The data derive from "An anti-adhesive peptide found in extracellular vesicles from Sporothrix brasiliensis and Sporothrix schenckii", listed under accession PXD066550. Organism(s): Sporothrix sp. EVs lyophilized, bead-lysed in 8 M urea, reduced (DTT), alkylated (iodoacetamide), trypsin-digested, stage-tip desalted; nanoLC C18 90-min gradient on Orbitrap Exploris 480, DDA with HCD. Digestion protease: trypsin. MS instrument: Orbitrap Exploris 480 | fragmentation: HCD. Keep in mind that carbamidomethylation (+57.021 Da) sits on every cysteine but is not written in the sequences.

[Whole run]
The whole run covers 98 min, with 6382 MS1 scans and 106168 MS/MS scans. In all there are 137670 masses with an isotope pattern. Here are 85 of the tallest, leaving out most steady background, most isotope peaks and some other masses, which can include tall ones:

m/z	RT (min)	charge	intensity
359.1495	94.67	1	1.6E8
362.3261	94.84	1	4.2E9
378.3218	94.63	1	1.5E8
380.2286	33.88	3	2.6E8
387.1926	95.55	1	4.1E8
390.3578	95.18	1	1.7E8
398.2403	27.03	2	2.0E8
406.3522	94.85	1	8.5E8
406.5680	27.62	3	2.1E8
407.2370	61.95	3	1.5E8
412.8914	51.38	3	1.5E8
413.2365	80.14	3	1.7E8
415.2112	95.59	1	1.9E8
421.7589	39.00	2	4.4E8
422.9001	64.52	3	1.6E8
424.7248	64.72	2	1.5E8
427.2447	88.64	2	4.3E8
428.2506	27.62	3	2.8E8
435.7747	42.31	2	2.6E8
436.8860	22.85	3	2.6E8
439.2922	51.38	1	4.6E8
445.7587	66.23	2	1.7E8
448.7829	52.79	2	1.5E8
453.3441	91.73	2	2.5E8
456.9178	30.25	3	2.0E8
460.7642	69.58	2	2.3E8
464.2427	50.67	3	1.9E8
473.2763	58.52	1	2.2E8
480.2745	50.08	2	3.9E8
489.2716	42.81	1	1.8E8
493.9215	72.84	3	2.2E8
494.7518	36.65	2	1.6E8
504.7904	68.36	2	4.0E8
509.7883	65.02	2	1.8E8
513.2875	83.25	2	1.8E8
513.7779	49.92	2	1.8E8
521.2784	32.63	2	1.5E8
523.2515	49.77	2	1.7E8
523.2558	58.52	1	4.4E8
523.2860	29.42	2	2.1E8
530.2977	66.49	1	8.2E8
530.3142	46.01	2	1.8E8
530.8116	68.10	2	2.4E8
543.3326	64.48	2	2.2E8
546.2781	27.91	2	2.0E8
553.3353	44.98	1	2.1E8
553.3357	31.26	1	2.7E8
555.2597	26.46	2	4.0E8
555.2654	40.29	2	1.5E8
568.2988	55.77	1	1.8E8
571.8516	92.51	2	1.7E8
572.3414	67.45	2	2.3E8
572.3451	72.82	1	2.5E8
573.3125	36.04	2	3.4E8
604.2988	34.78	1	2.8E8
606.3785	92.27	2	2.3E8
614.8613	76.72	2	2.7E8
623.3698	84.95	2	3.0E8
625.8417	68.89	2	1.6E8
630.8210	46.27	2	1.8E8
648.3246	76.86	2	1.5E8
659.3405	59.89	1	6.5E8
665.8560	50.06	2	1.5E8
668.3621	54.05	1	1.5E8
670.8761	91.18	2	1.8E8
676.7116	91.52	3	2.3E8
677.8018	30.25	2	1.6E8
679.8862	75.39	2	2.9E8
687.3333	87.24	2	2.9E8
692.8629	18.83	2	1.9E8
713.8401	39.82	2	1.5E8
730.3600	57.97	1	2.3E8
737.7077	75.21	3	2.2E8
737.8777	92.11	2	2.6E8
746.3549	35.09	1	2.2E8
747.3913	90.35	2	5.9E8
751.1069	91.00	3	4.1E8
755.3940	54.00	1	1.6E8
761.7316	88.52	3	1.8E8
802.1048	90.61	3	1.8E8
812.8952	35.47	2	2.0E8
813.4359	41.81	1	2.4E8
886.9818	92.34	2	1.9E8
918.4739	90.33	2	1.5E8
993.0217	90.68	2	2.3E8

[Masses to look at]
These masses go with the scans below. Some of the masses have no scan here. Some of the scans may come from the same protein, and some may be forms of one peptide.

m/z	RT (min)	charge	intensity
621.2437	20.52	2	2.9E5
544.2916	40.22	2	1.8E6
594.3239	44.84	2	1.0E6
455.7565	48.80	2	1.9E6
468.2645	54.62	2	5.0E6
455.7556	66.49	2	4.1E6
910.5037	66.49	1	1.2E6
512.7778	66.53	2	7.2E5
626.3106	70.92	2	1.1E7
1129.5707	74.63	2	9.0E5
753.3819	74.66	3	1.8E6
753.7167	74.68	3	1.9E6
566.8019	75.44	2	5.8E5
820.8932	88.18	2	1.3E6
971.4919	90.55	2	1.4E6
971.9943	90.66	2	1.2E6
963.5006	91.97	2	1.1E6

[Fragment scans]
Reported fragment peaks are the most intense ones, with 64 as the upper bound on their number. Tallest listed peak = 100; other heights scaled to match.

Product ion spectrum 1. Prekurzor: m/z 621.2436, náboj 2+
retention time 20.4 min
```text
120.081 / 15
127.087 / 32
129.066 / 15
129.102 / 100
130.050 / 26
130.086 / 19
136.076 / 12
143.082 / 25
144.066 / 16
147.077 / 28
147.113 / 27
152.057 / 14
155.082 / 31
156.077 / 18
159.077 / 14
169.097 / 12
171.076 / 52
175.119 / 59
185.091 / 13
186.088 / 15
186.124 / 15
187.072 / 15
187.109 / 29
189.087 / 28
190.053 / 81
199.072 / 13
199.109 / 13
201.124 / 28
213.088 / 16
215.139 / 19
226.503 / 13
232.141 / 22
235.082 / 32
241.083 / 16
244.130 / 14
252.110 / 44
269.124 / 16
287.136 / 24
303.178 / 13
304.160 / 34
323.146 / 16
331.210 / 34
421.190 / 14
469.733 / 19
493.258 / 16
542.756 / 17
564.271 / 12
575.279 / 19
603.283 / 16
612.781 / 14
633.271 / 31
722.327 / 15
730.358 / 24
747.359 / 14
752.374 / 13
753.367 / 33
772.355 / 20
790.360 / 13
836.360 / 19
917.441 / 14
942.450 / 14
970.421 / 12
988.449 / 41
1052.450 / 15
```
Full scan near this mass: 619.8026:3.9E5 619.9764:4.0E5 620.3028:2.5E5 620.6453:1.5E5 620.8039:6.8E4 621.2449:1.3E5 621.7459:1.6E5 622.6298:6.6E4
What each peak is: y1 at 175.119, b1 at 190.053, y2 at 232.141, b2-CH4SO at 241.083, y3 at 331.210, y5 at 575.279, y7 at 836.360
Top hit: (+42.01)-M(+15.99)DTNM(+15.99)EDVGR (very strong, 99%)

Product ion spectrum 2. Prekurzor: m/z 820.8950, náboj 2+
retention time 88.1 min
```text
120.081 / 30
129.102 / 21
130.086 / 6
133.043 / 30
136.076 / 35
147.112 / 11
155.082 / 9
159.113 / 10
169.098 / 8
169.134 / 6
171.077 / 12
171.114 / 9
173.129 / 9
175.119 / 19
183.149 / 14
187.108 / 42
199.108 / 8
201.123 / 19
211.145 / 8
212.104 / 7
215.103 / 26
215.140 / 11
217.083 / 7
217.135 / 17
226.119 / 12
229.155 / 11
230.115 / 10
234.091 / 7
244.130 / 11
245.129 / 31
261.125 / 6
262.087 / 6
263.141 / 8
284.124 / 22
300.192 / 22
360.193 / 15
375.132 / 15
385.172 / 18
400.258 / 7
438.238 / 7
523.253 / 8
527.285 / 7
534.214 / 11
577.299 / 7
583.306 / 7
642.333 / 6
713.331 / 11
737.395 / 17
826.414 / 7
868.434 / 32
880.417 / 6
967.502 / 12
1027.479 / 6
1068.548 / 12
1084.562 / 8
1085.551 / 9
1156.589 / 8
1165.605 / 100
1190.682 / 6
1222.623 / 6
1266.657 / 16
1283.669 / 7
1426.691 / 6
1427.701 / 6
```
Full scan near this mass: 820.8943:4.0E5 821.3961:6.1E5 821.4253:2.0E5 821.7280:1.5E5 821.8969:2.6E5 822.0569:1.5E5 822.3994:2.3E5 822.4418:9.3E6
What each peak is: F immonium at 120.081, C(cam) immonium at 133.043, y1 at 175.119, a2 at 187.108, b2 at 215.103, b3 at 375.132, y10(2+) at 583.306, y6 at 737.395, y7 at 868.434, y8 at 967.502, y9 at 1068.548, y10 at 1165.605, y11 at 1266.657, y12 at 1426.691, y12 isotope at 1427.701
Top hit: DVCTPTVMSTFLNR (very strong, 99%)

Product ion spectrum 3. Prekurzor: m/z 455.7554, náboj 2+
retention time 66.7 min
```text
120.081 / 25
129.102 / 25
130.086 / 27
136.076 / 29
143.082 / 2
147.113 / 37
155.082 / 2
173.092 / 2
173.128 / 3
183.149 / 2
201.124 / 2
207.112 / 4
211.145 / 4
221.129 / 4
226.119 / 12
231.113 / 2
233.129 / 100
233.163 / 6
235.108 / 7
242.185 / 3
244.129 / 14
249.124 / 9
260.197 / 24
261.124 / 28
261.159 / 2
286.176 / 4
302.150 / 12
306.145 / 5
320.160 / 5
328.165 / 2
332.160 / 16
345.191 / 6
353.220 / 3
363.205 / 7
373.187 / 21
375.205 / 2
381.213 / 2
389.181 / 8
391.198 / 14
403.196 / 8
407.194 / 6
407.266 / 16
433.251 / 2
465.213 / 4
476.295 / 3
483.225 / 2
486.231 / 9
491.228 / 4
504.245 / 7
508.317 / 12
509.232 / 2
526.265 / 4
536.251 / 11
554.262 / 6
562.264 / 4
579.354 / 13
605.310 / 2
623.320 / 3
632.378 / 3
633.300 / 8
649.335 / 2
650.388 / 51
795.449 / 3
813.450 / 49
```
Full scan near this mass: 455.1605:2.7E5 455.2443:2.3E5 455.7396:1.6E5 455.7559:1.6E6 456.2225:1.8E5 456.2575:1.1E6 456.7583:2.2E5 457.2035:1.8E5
What each peak is: F immonium at 120.081, y1-H2O at 129.102, y1-NH3 at 130.086, Y immonium at 136.076, internal AA at 143.082, y1 at 147.113, internal AT-H2O at 155.082, internal AT at 173.092, internal YA-CO at 207.112, internal TF-CO at 221.129, internal AAT-H2O at 226.119, internal TF-H2O at 231.113, a2 at 233.129, internal FI-CO at 233.163, internal YA at 235.108, y2-H2O at 242.185, internal AAT at 244.129, internal TF at 249.124, y2 at 260.197, b2 at 261.124, internal FI at 261.159, internal ATF-H2O at 302.150, internal YAA at 306.145, internal ATF at 320.160, b3 at 332.160, a4 at 375.205, internal AATF at 391.198, b4 at 403.196, internal YAAT at 407.194, y3 at 407.266, b5-H2O at 486.231, b5 at 504.245, y4 at 508.317, y5 at 579.354, y6-H2O at 632.378, b6-H2O at 633.300, y6 at 650.388, y7 at 813.450
Top hit: PYAATFIK (very strong, 99%)

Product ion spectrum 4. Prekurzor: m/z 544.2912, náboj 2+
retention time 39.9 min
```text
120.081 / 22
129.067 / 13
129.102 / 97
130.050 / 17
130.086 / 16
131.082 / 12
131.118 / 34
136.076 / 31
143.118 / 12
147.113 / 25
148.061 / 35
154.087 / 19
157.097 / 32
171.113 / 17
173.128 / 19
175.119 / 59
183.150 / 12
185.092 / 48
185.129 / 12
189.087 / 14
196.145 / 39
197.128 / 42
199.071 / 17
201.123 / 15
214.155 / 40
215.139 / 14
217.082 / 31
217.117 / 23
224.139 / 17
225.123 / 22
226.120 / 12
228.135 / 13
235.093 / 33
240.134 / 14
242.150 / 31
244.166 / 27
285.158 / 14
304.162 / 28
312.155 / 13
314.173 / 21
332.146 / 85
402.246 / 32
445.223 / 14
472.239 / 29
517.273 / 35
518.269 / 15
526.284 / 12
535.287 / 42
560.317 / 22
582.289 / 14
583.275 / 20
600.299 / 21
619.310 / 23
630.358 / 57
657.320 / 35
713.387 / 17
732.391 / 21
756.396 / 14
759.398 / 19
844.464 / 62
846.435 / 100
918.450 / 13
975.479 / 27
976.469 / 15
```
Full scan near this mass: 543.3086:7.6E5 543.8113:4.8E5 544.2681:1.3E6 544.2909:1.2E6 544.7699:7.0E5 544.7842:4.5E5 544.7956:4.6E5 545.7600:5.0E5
What each peak is: y1 at 175.119, a2 at 214.155, b2-H2O at 224.139, b2-NH3 at 225.123, b2 at 242.150, b3-NH3 at 312.155, y3 at 402.246, y4 at 517.273, p-H2O(2+) at 535.287, y5 at 630.358, y6 at 759.398, y7 at 846.435
Top hit: QLSELDVQR (very strong, 99%)
Likely also present: LGGELTVDER, 2+, precursor 544.78. Ions: b2 at 171.113, b3 at 228.135, y2 at 304.162, y6 at 732.391, y8 at 918.450, y9 at 975.479

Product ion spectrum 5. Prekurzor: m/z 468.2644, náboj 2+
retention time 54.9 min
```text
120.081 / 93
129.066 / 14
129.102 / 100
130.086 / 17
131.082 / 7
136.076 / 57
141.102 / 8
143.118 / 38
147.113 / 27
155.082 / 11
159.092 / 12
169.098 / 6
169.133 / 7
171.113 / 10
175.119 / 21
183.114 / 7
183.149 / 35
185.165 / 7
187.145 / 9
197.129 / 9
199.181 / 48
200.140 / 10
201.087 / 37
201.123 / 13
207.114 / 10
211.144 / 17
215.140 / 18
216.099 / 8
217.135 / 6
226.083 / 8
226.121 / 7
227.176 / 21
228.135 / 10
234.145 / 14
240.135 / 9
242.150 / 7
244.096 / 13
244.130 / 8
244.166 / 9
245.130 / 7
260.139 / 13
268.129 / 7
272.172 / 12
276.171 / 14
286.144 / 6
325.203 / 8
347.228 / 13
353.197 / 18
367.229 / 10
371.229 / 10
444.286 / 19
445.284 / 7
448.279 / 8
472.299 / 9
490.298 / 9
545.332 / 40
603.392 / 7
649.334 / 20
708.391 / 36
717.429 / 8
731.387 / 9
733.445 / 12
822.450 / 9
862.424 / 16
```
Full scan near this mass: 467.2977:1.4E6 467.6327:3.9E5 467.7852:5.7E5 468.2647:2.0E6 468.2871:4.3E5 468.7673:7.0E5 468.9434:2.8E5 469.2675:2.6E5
What each peak is: F immonium at 120.081, y2-H2O at 201.087, b2 at 276.171, b4-H2O at 472.299, b4 at 490.298, b5 at 603.392, b6 at 717.429
Top hit: FKTLLNEA (strong, 90%)
Likely also present: LLYPTSLK, 2+, precursor 467.79. Ions: y1 at 147.113, b2 at 227.176, y3 at 347.228, y4 at 448.279, y5 at 545.332, y6 at 708.391

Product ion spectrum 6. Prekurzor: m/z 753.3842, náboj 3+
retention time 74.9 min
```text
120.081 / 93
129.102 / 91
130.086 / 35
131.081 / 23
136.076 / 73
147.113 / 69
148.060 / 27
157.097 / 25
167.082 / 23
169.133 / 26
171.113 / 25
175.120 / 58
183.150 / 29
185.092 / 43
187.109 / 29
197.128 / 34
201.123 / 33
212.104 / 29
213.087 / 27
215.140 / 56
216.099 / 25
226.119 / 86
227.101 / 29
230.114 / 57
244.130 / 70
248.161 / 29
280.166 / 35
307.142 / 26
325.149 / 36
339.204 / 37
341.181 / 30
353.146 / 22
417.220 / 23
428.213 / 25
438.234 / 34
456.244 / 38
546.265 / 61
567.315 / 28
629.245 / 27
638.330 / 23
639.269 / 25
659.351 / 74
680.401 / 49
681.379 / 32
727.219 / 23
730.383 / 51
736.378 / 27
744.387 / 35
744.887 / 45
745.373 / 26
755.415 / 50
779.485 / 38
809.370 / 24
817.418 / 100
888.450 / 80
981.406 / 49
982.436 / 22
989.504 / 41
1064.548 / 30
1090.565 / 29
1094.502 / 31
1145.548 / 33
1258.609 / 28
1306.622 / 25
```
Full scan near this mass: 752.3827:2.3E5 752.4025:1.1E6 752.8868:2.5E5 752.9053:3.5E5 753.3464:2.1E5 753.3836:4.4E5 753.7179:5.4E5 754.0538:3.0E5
What each peak is: a2 at 131.081, y1 at 175.120, internal ASA-H2O at 212.104, internal ASA at 230.114, b4-H2O at 325.149, internal PQL at 339.204, y3 at 417.220, b5-H2O at 438.234, b5 at 456.244, y4 at 546.265, y5 at 659.351, y6 at 730.383, y7 at 817.418, y8 at 888.450, y9 at 989.504, y10 at 1090.565, y12 at 1306.622
Top hit: SAPSISAPQLSETTASALEQNR (very strong, 99%)

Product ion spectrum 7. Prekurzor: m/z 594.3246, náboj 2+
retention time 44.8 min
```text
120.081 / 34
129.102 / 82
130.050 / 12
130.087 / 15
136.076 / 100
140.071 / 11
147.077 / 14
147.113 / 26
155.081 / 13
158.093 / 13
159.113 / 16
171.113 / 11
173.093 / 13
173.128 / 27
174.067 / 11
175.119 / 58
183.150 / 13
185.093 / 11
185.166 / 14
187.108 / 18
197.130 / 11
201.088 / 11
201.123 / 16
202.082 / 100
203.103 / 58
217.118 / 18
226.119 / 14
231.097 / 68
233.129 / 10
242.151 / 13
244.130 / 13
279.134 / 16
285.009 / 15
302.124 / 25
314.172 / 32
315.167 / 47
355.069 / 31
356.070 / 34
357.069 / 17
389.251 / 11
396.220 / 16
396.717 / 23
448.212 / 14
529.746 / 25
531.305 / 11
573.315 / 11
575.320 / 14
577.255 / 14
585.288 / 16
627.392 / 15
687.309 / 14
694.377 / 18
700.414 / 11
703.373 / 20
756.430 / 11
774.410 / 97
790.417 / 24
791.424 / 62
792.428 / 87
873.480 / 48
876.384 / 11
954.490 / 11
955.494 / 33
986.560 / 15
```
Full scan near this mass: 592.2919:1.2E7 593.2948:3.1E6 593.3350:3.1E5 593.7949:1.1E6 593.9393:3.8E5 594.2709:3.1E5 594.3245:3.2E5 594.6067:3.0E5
What each peak is: y1-NH3 at 158.093, y1 at 175.119, b2 at 202.082, b3 at 315.167, y3 at 389.251, y5 at 575.320, y6 at 703.373, y7 at 774.410, y8 at 873.480, y9 at 986.560
Top hit: SNLVAQADLTR (very strong, 99%)

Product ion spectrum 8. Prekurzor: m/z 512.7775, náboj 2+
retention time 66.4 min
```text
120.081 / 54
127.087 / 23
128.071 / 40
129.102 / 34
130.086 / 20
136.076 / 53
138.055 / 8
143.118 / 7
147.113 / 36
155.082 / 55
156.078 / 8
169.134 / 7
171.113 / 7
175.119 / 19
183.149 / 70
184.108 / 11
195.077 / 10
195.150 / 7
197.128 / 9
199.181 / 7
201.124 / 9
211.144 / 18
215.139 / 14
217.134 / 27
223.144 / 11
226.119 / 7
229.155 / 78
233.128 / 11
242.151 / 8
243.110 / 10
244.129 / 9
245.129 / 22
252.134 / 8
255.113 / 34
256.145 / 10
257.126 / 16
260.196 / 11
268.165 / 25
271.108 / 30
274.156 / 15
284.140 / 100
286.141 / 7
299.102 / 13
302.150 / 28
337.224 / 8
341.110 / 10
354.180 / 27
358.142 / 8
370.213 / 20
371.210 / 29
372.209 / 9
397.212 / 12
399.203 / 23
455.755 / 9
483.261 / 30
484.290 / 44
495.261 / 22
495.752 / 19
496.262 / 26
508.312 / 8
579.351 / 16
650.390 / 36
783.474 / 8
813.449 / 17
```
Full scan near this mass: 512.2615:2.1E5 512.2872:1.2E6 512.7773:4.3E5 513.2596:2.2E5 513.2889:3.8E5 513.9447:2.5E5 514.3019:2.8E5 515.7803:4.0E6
Against scan 3, the neutral mass is about 114.04 Da heavier. Shared peaks include scan 3's y1, y2, y4, y5, y6 and y7.
What each peak is: F immonium at 120.081, y1-H2O at 129.102, y1-NH3 at 130.086, Y immonium at 136.076, y1 at 147.113, a2 at 184.108, b2-NH3 at 195.077, internal AAT-H2O at 226.119, internal AAT at 244.129, y2 at 260.196, b3-NH3 at 358.142, y8(2+) at 455.755, y4 at 508.312, y5 at 579.351, y6 at 650.390, y7 at 813.449
Top hit: NPYAATFIK (very strong, 99%)

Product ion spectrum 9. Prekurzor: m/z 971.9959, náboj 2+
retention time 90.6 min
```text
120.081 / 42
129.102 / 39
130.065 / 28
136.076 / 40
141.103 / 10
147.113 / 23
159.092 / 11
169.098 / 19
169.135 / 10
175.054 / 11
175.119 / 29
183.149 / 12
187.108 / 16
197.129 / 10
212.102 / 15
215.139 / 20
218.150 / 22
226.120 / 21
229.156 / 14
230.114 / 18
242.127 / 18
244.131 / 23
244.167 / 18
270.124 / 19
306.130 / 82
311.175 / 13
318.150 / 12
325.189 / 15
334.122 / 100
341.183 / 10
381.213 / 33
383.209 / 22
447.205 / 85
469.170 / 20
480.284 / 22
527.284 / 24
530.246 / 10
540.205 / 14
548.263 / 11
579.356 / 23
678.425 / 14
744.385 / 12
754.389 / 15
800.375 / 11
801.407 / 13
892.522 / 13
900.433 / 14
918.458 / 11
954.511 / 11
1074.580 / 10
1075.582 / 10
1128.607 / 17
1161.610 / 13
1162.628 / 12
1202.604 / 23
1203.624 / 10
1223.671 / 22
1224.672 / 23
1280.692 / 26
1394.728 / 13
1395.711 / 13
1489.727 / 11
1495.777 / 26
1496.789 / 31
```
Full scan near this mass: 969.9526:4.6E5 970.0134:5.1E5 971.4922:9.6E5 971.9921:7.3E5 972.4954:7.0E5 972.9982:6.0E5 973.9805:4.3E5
What each peak is: y1-H2O at 129.102, Y immonium at 136.076, y1 at 147.113, W immonium at 159.092, internal IT-H2O at 197.129, internal IT at 215.139, y2 at 218.150, b2-CH4SO at 270.124, a2 at 306.130, b2 at 334.122, y3 at 381.213, b3-CH4SO at 383.209, b3 at 447.205, y4 at 480.284, b4-H2O at 530.246, b4 at 548.263, y5 at 579.356, y6 at 678.425, y8 at 892.522, y11 at 1223.671, y11 isotope at 1224.672, y12 at 1280.692, y13 at 1394.728, y14 at 1495.777, y14 isotope at 1496.789
Top hit: M(+15.99)WITNGPYADVVVVYAK as its M+1 isotope (very strong, 98%)

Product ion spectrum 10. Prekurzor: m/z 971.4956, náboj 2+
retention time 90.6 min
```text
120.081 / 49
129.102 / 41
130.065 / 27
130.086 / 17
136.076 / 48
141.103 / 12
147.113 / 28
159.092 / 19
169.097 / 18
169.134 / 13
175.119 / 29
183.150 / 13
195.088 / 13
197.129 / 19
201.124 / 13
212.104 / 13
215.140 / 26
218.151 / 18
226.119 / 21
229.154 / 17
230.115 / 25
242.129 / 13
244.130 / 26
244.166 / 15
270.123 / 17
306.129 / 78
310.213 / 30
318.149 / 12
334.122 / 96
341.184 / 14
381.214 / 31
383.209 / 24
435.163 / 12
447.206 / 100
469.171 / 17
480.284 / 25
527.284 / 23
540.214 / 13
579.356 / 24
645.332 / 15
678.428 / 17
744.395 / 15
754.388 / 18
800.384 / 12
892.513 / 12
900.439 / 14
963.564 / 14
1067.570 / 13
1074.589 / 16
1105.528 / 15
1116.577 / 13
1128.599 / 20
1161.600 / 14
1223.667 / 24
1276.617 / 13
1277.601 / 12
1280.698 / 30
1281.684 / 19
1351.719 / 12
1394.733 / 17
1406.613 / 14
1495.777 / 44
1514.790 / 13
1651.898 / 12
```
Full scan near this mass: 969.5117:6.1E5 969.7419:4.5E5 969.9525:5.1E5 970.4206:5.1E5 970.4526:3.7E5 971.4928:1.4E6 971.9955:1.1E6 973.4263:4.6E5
What each peak is: y1-H2O at 129.102, y1-NH3 at 130.086, Y immonium at 136.076, y1 at 147.113, W immonium at 159.092, internal IT-H2O at 197.129, y2-NH3 at 201.124, internal IT at 215.140, y2 at 218.151, b2-CH4SO at 270.123, a2 at 306.129, b2 at 334.122, y3 at 381.214, b3-CH4SO at 383.209, b3 at 447.206, y4 at 480.284, y5 at 579.356, y6 at 678.428, y8 at 892.513, y9 at 963.564, y11 at 1223.667, y12 at 1280.698, y13 at 1394.733, y14 at 1495.777
Top hit: M(+15.99)WITNGPYADVVVVYAK (very strong, 99%)

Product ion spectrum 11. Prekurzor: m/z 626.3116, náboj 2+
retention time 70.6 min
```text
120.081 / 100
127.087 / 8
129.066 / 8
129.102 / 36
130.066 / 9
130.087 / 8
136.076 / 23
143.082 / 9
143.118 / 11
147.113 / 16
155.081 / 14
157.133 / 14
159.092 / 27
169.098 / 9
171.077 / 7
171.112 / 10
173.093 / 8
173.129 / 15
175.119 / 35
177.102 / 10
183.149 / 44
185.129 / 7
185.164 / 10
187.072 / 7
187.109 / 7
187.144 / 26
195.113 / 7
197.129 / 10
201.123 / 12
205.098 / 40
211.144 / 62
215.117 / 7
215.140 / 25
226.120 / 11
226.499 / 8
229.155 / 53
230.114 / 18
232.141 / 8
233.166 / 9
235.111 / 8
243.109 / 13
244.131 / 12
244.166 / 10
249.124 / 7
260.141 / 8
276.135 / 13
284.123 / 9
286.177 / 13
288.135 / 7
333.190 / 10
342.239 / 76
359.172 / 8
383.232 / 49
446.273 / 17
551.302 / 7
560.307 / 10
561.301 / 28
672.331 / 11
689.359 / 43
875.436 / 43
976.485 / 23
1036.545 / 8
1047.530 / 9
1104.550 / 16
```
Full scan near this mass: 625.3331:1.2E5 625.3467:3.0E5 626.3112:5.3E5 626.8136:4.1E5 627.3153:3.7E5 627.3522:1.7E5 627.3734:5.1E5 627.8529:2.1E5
What each peak is: F immonium at 120.081, W immonium at 159.092, y1 at 175.119, a2 at 177.102, b2 at 205.098, y2-NH3 at 215.117, internal GAT at 230.114, y2 at 232.141, b3 at 276.135, y3 at 333.190, b4-H2O at 359.172, y4 at 446.273, y5 at 561.301, y6-NH3 at 672.331, y6 at 689.359, y7 at 875.436, y8 at 976.485, y9 at 1047.530, y10 at 1104.550
Top hit: FGATWQDLTGR (very strong, 99%)

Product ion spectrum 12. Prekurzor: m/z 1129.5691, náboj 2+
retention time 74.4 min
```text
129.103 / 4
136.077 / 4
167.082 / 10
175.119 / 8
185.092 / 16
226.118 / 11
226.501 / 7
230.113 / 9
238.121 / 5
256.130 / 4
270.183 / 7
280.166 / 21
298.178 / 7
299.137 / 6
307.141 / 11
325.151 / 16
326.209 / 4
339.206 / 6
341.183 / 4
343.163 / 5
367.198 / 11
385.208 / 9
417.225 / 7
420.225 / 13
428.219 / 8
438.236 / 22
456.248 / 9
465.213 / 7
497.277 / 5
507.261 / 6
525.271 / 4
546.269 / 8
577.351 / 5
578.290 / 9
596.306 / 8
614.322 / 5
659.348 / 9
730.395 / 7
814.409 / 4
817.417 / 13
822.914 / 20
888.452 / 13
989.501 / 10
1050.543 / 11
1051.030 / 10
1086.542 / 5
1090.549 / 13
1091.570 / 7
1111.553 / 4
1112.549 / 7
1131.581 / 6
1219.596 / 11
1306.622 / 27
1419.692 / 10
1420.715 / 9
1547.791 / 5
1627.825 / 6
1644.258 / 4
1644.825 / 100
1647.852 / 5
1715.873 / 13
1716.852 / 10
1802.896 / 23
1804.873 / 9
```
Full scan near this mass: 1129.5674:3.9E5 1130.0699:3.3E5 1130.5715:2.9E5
The same neutral mass as scan 6, in a different charge state. Shared peaks include that scan's y4, y5, y6, y7, y8, y9, y10 and y12.
What each peak is: internal PS-H2O at 167.082, y1 at 175.119, internal PS at 185.092, internal PQ at 226.118, internal ASA at 230.113, b3-H2O at 238.121, b3 at 256.130, internal PSI-H2O at 280.166, internal PSI at 298.178, b4-H2O at 325.151, internal PQL at 339.206, b4 at 343.163, internal PSIS at 385.208, y3 at 417.225, b5-H2O at 438.236, b5 at 456.248, b6-H2O at 525.271, y4 at 546.269, b7-H2O at 596.306, b7 at 614.322, y5 at 659.348, y6 at 730.395, y15-NH3(2+) at 814.409, y7 at 817.417, y15(2+) at 822.914, y8 at 888.452, y9 at 989.501, y20(2+) at 1050.543, y10 at 1090.549, y11 at 1219.596, y12 at 1306.622, y13 at 1419.692, y14 at 1547.791, y15 at 1644.825, y16 at 1715.873, y17 at 1802.896
Top hit: SAPSISAPQLSETTASALEQNR (very strong, 99%)

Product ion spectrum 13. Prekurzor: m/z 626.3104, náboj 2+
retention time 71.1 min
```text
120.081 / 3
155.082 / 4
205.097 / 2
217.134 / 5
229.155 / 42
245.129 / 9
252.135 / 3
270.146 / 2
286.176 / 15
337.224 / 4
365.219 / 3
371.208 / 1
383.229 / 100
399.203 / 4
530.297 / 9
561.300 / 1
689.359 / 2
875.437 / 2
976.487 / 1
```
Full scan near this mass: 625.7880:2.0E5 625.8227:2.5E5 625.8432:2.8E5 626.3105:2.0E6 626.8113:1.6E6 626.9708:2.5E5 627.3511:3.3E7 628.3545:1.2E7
The same precursor as scan 11. The peaks in common include that scan's b2, y5, y6, y7 and y8.
What each peak is: F immonium at 120.081, b2 at 205.097, y5 at 561.300, y6 at 689.359, y7 at 875.437, y8 at 976.487
Top hit: FGATWQDLTGR (strong, 90%)

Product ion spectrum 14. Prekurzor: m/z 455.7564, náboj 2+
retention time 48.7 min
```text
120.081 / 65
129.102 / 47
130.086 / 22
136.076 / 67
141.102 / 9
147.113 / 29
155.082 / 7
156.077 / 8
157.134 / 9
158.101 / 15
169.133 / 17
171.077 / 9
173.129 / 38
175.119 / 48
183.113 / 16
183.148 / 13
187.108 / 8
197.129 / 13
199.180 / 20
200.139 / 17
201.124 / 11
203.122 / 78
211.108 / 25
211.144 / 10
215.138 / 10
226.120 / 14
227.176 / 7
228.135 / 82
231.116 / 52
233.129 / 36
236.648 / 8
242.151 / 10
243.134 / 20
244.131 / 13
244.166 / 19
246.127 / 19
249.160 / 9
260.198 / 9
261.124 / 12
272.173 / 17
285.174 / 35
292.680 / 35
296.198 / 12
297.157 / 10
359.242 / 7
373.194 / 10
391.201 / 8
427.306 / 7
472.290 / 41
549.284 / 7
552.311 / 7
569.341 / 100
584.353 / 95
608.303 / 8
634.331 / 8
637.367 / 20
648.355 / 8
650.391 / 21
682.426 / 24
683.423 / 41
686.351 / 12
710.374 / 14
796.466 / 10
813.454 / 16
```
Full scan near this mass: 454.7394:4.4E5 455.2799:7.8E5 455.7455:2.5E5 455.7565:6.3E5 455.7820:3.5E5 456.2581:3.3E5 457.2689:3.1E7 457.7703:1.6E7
What each peak is: F immonium at 120.081, y1-H2O at 129.102, y1-NH3 at 130.086, Y immonium at 136.076, y1 at 147.113, a2 at 233.129, y2 at 260.198, b2 at 261.124, y6 at 650.391, y7 at 813.454
Top hit: PYAATFIK (weak, 50%)

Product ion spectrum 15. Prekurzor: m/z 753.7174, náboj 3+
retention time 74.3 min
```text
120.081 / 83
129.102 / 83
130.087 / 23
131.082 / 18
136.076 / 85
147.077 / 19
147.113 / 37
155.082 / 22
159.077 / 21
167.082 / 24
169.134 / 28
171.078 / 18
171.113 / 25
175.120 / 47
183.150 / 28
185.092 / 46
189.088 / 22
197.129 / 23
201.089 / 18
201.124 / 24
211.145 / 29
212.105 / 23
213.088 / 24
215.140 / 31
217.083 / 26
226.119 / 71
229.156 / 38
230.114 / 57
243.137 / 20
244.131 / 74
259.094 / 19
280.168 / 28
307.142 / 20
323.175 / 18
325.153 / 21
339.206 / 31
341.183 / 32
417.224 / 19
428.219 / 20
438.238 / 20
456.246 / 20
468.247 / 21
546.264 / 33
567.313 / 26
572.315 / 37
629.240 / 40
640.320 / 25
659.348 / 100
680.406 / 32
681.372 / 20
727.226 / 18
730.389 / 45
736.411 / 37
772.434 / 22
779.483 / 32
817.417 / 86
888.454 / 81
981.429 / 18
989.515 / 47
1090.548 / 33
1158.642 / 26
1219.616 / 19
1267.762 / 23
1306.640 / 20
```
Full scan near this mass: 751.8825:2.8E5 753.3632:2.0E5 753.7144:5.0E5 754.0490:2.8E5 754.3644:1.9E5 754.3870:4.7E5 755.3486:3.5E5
What each peak is: a2 at 131.082, b2 at 159.077, y1 at 175.120, internal ASA-H2O at 212.105, internal ASA at 230.114, b4-H2O at 325.153, internal PQL at 339.206, y3 at 417.224, b5-H2O at 438.238, b5 at 456.246, y4 at 546.264, y5 at 659.348, y6 at 730.389, y7 at 817.417, y8 at 888.454, y9 at 989.515, y10 at 1090.548, y12 at 1306.640
Top hit: SAPSISAPQLSETTASALEQNR as its M+1 isotope (very strong, 99%)

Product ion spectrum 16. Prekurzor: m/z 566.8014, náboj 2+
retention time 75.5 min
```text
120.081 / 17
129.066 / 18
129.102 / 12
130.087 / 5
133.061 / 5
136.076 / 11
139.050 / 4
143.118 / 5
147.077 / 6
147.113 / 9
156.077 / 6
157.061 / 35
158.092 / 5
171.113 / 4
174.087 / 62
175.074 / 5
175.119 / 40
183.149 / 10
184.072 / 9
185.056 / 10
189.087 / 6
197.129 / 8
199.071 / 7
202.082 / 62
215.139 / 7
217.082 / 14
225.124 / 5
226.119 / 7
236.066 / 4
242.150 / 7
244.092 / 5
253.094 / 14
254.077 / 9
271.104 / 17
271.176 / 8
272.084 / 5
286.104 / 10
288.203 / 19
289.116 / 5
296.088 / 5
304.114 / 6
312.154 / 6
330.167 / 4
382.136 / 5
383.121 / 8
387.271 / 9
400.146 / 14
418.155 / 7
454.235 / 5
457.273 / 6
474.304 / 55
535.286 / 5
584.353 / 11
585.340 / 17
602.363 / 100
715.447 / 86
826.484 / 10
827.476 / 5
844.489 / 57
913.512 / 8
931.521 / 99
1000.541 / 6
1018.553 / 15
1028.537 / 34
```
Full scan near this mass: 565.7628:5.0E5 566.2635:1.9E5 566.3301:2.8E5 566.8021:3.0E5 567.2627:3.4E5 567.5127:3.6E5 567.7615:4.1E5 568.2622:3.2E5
What each peak is: y1-NH3 at 158.092, a2 at 174.087, y1 at 175.119, b2-H2O at 184.072, b2-NH3 at 185.056, internal SE-CO at 189.087, internal SE-H2O at 199.071, b2 at 202.082, internal SE at 217.082, internal IQ at 242.150, b3-H2O at 271.104, y2-NH3 at 271.176, internal SSE-H2O at 286.104, y2 at 288.203, b3 at 289.116, internal SSE at 304.114, internal SEI-H2O at 312.154, internal SEI at 330.167, y3 at 387.271, b4-H2O at 400.146, b4 at 418.155, y4-NH3 at 457.273, y4 at 474.304, y5-H2O at 584.353, y5-NH3 at 585.340, y5 at 602.363, y6 at 715.447, y7-H2O at 826.484, y7 at 844.489, y8-H2O at 913.512, y8 at 931.521, y9-H2O at 1000.541, y9 at 1018.553
Top hit: NSSEIQSVLR (very strong, 99%)

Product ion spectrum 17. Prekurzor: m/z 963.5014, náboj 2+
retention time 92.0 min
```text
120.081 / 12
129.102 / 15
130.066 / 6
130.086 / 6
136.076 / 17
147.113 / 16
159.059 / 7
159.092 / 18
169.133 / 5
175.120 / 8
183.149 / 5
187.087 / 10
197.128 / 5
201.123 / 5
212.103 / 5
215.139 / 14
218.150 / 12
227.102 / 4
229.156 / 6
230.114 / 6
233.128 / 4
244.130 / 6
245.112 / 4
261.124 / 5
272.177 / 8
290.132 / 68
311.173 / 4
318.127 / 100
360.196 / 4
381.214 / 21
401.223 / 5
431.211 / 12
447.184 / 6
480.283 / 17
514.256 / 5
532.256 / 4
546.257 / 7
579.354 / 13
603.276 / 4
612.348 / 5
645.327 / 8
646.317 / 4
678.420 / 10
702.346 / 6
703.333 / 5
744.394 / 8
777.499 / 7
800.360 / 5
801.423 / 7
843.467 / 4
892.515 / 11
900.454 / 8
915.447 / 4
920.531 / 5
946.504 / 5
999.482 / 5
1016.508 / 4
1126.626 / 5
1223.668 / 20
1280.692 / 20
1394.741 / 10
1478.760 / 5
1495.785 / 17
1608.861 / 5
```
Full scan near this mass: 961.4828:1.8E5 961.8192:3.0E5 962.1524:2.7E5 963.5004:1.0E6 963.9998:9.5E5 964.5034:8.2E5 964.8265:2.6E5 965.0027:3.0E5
Against scan 10, the neutral mass is about 15.99 Da lighter. Shared peaks include that scan's y4, y5, y6, y8, y11, y12, y13 and y14. Shifted by that mass: that scan's b2 to 318.127, b3 to 431.211.
What each peak is: y1-H2O at 129.102, y1-NH3 at 130.086, Y immonium at 136.076, y1 at 147.113, W immonium at 159.092, internal IT-H2O at 197.128, y2-NH3 at 201.123, internal IT at 215.139, y2 at 218.150, internal PY-CO at 233.128, internal PY at 261.124, a2 at 290.132, b2 at 318.127, y3 at 381.214, b3 at 431.211, y4 at 480.283, b4-H2O at 514.256, b4 at 532.256, internal PYADV at 546.257, y5 at 579.354, y11(2+) at 612.348, internal PYADVV at 645.327, y6 at 678.420, b6 at 703.333, y7 at 777.499, y8 at 892.515, y10 at 1126.626, y11 at 1223.668, y12 at 1280.692, y13 at 1394.741, y14-NH3 at 1478.760, y14 at 1495.785, y15 at 1608.861
Top hit: MWITNGPYADVVVVYAK (very strong, 99%)

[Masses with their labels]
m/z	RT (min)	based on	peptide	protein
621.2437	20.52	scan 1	(+42.01)-M(+15.99)DTNM(+15.99)EDVGR	Serine/threonine-protein phosphatase (A0ABP0DD70)
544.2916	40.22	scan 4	QLSELDVQR	Serine/threonine-protein phosphatase (A0ABP0DD70)
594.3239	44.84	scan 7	SNLVAQADLTR	RPL4B
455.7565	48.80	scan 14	PYAATFIK (only a guess)	RPL4B, if the peptide is right
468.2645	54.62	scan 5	FKTLLNEA	RPL4B
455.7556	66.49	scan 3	PYAATFIK	RPL4B
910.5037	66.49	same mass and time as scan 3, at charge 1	PYAATFIK	RPL4B
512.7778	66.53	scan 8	NPYAATFIK	RPL4B
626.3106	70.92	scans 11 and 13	FGATWQDLTGR	Probable lysosomal cobalamin transporter (A0ABP0AU30)
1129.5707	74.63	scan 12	SAPSISAPQLSETTASALEQNR	Probable lysosomal cobalamin transporter (A0ABP0AU30)
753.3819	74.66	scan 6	SAPSISAPQLSETTASALEQNR	Probable lysosomal cobalamin transporter (A0ABP0AU30)
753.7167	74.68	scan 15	SAPSISAPQLSETTASALEQNR as its M+1 isotope	Probable lysosomal cobalamin transporter (A0ABP0AU30)
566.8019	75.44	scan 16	NSSEIQSVLR	RPL4B
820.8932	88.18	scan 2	DVCTPTVMSTFLNR	Probable lysosomal cobalamin transporter (A0ABP0AU30)
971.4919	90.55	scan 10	M(+15.99)WITNGPYADVVVVYAK	Isovaleryl-CoA dehydrogenase (A0ABP0E3Y2)
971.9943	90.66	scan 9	M(+15.99)WITNGPYADVVVVYAK as its M+1 isotope	Isovaleryl-CoA dehydrogenase (A0ABP0E3Y2)
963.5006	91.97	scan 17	MWITNGPYADVVVVYAK	Isovaleryl-CoA dehydrogenase (A0ABP0E3Y2)

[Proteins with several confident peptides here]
- Scans 1 and 4: 2 peptides of Serine/threonine-protein phosphatase (EXO84_1, A0ABP0DD70, Sporothrix epigloea). These scans cover residues 1-10 and 41-49 of its 328 residues.
- Scans 2, 6, 11, 12, 13 and 15: 3 peptides of Probable lysosomal cobalamin transporter (SEUCBS140593_000944, A0ABP0AU30, Sporothrix eucalyptigena). These scans cover residues 227-248, 490-503 and 565-575 of its 593 residues.
- Scans 3, 5, 7, 8 and 16: 5 peptides of 60S ribosomal protein L4B (RPL4B, A0ABP0D1H4, Sporothrix eucalyptigena). These scans cover residues 284-294, 297-306, 335-343 and 363-370 of its 370 residues. Scan 14 may belong here too.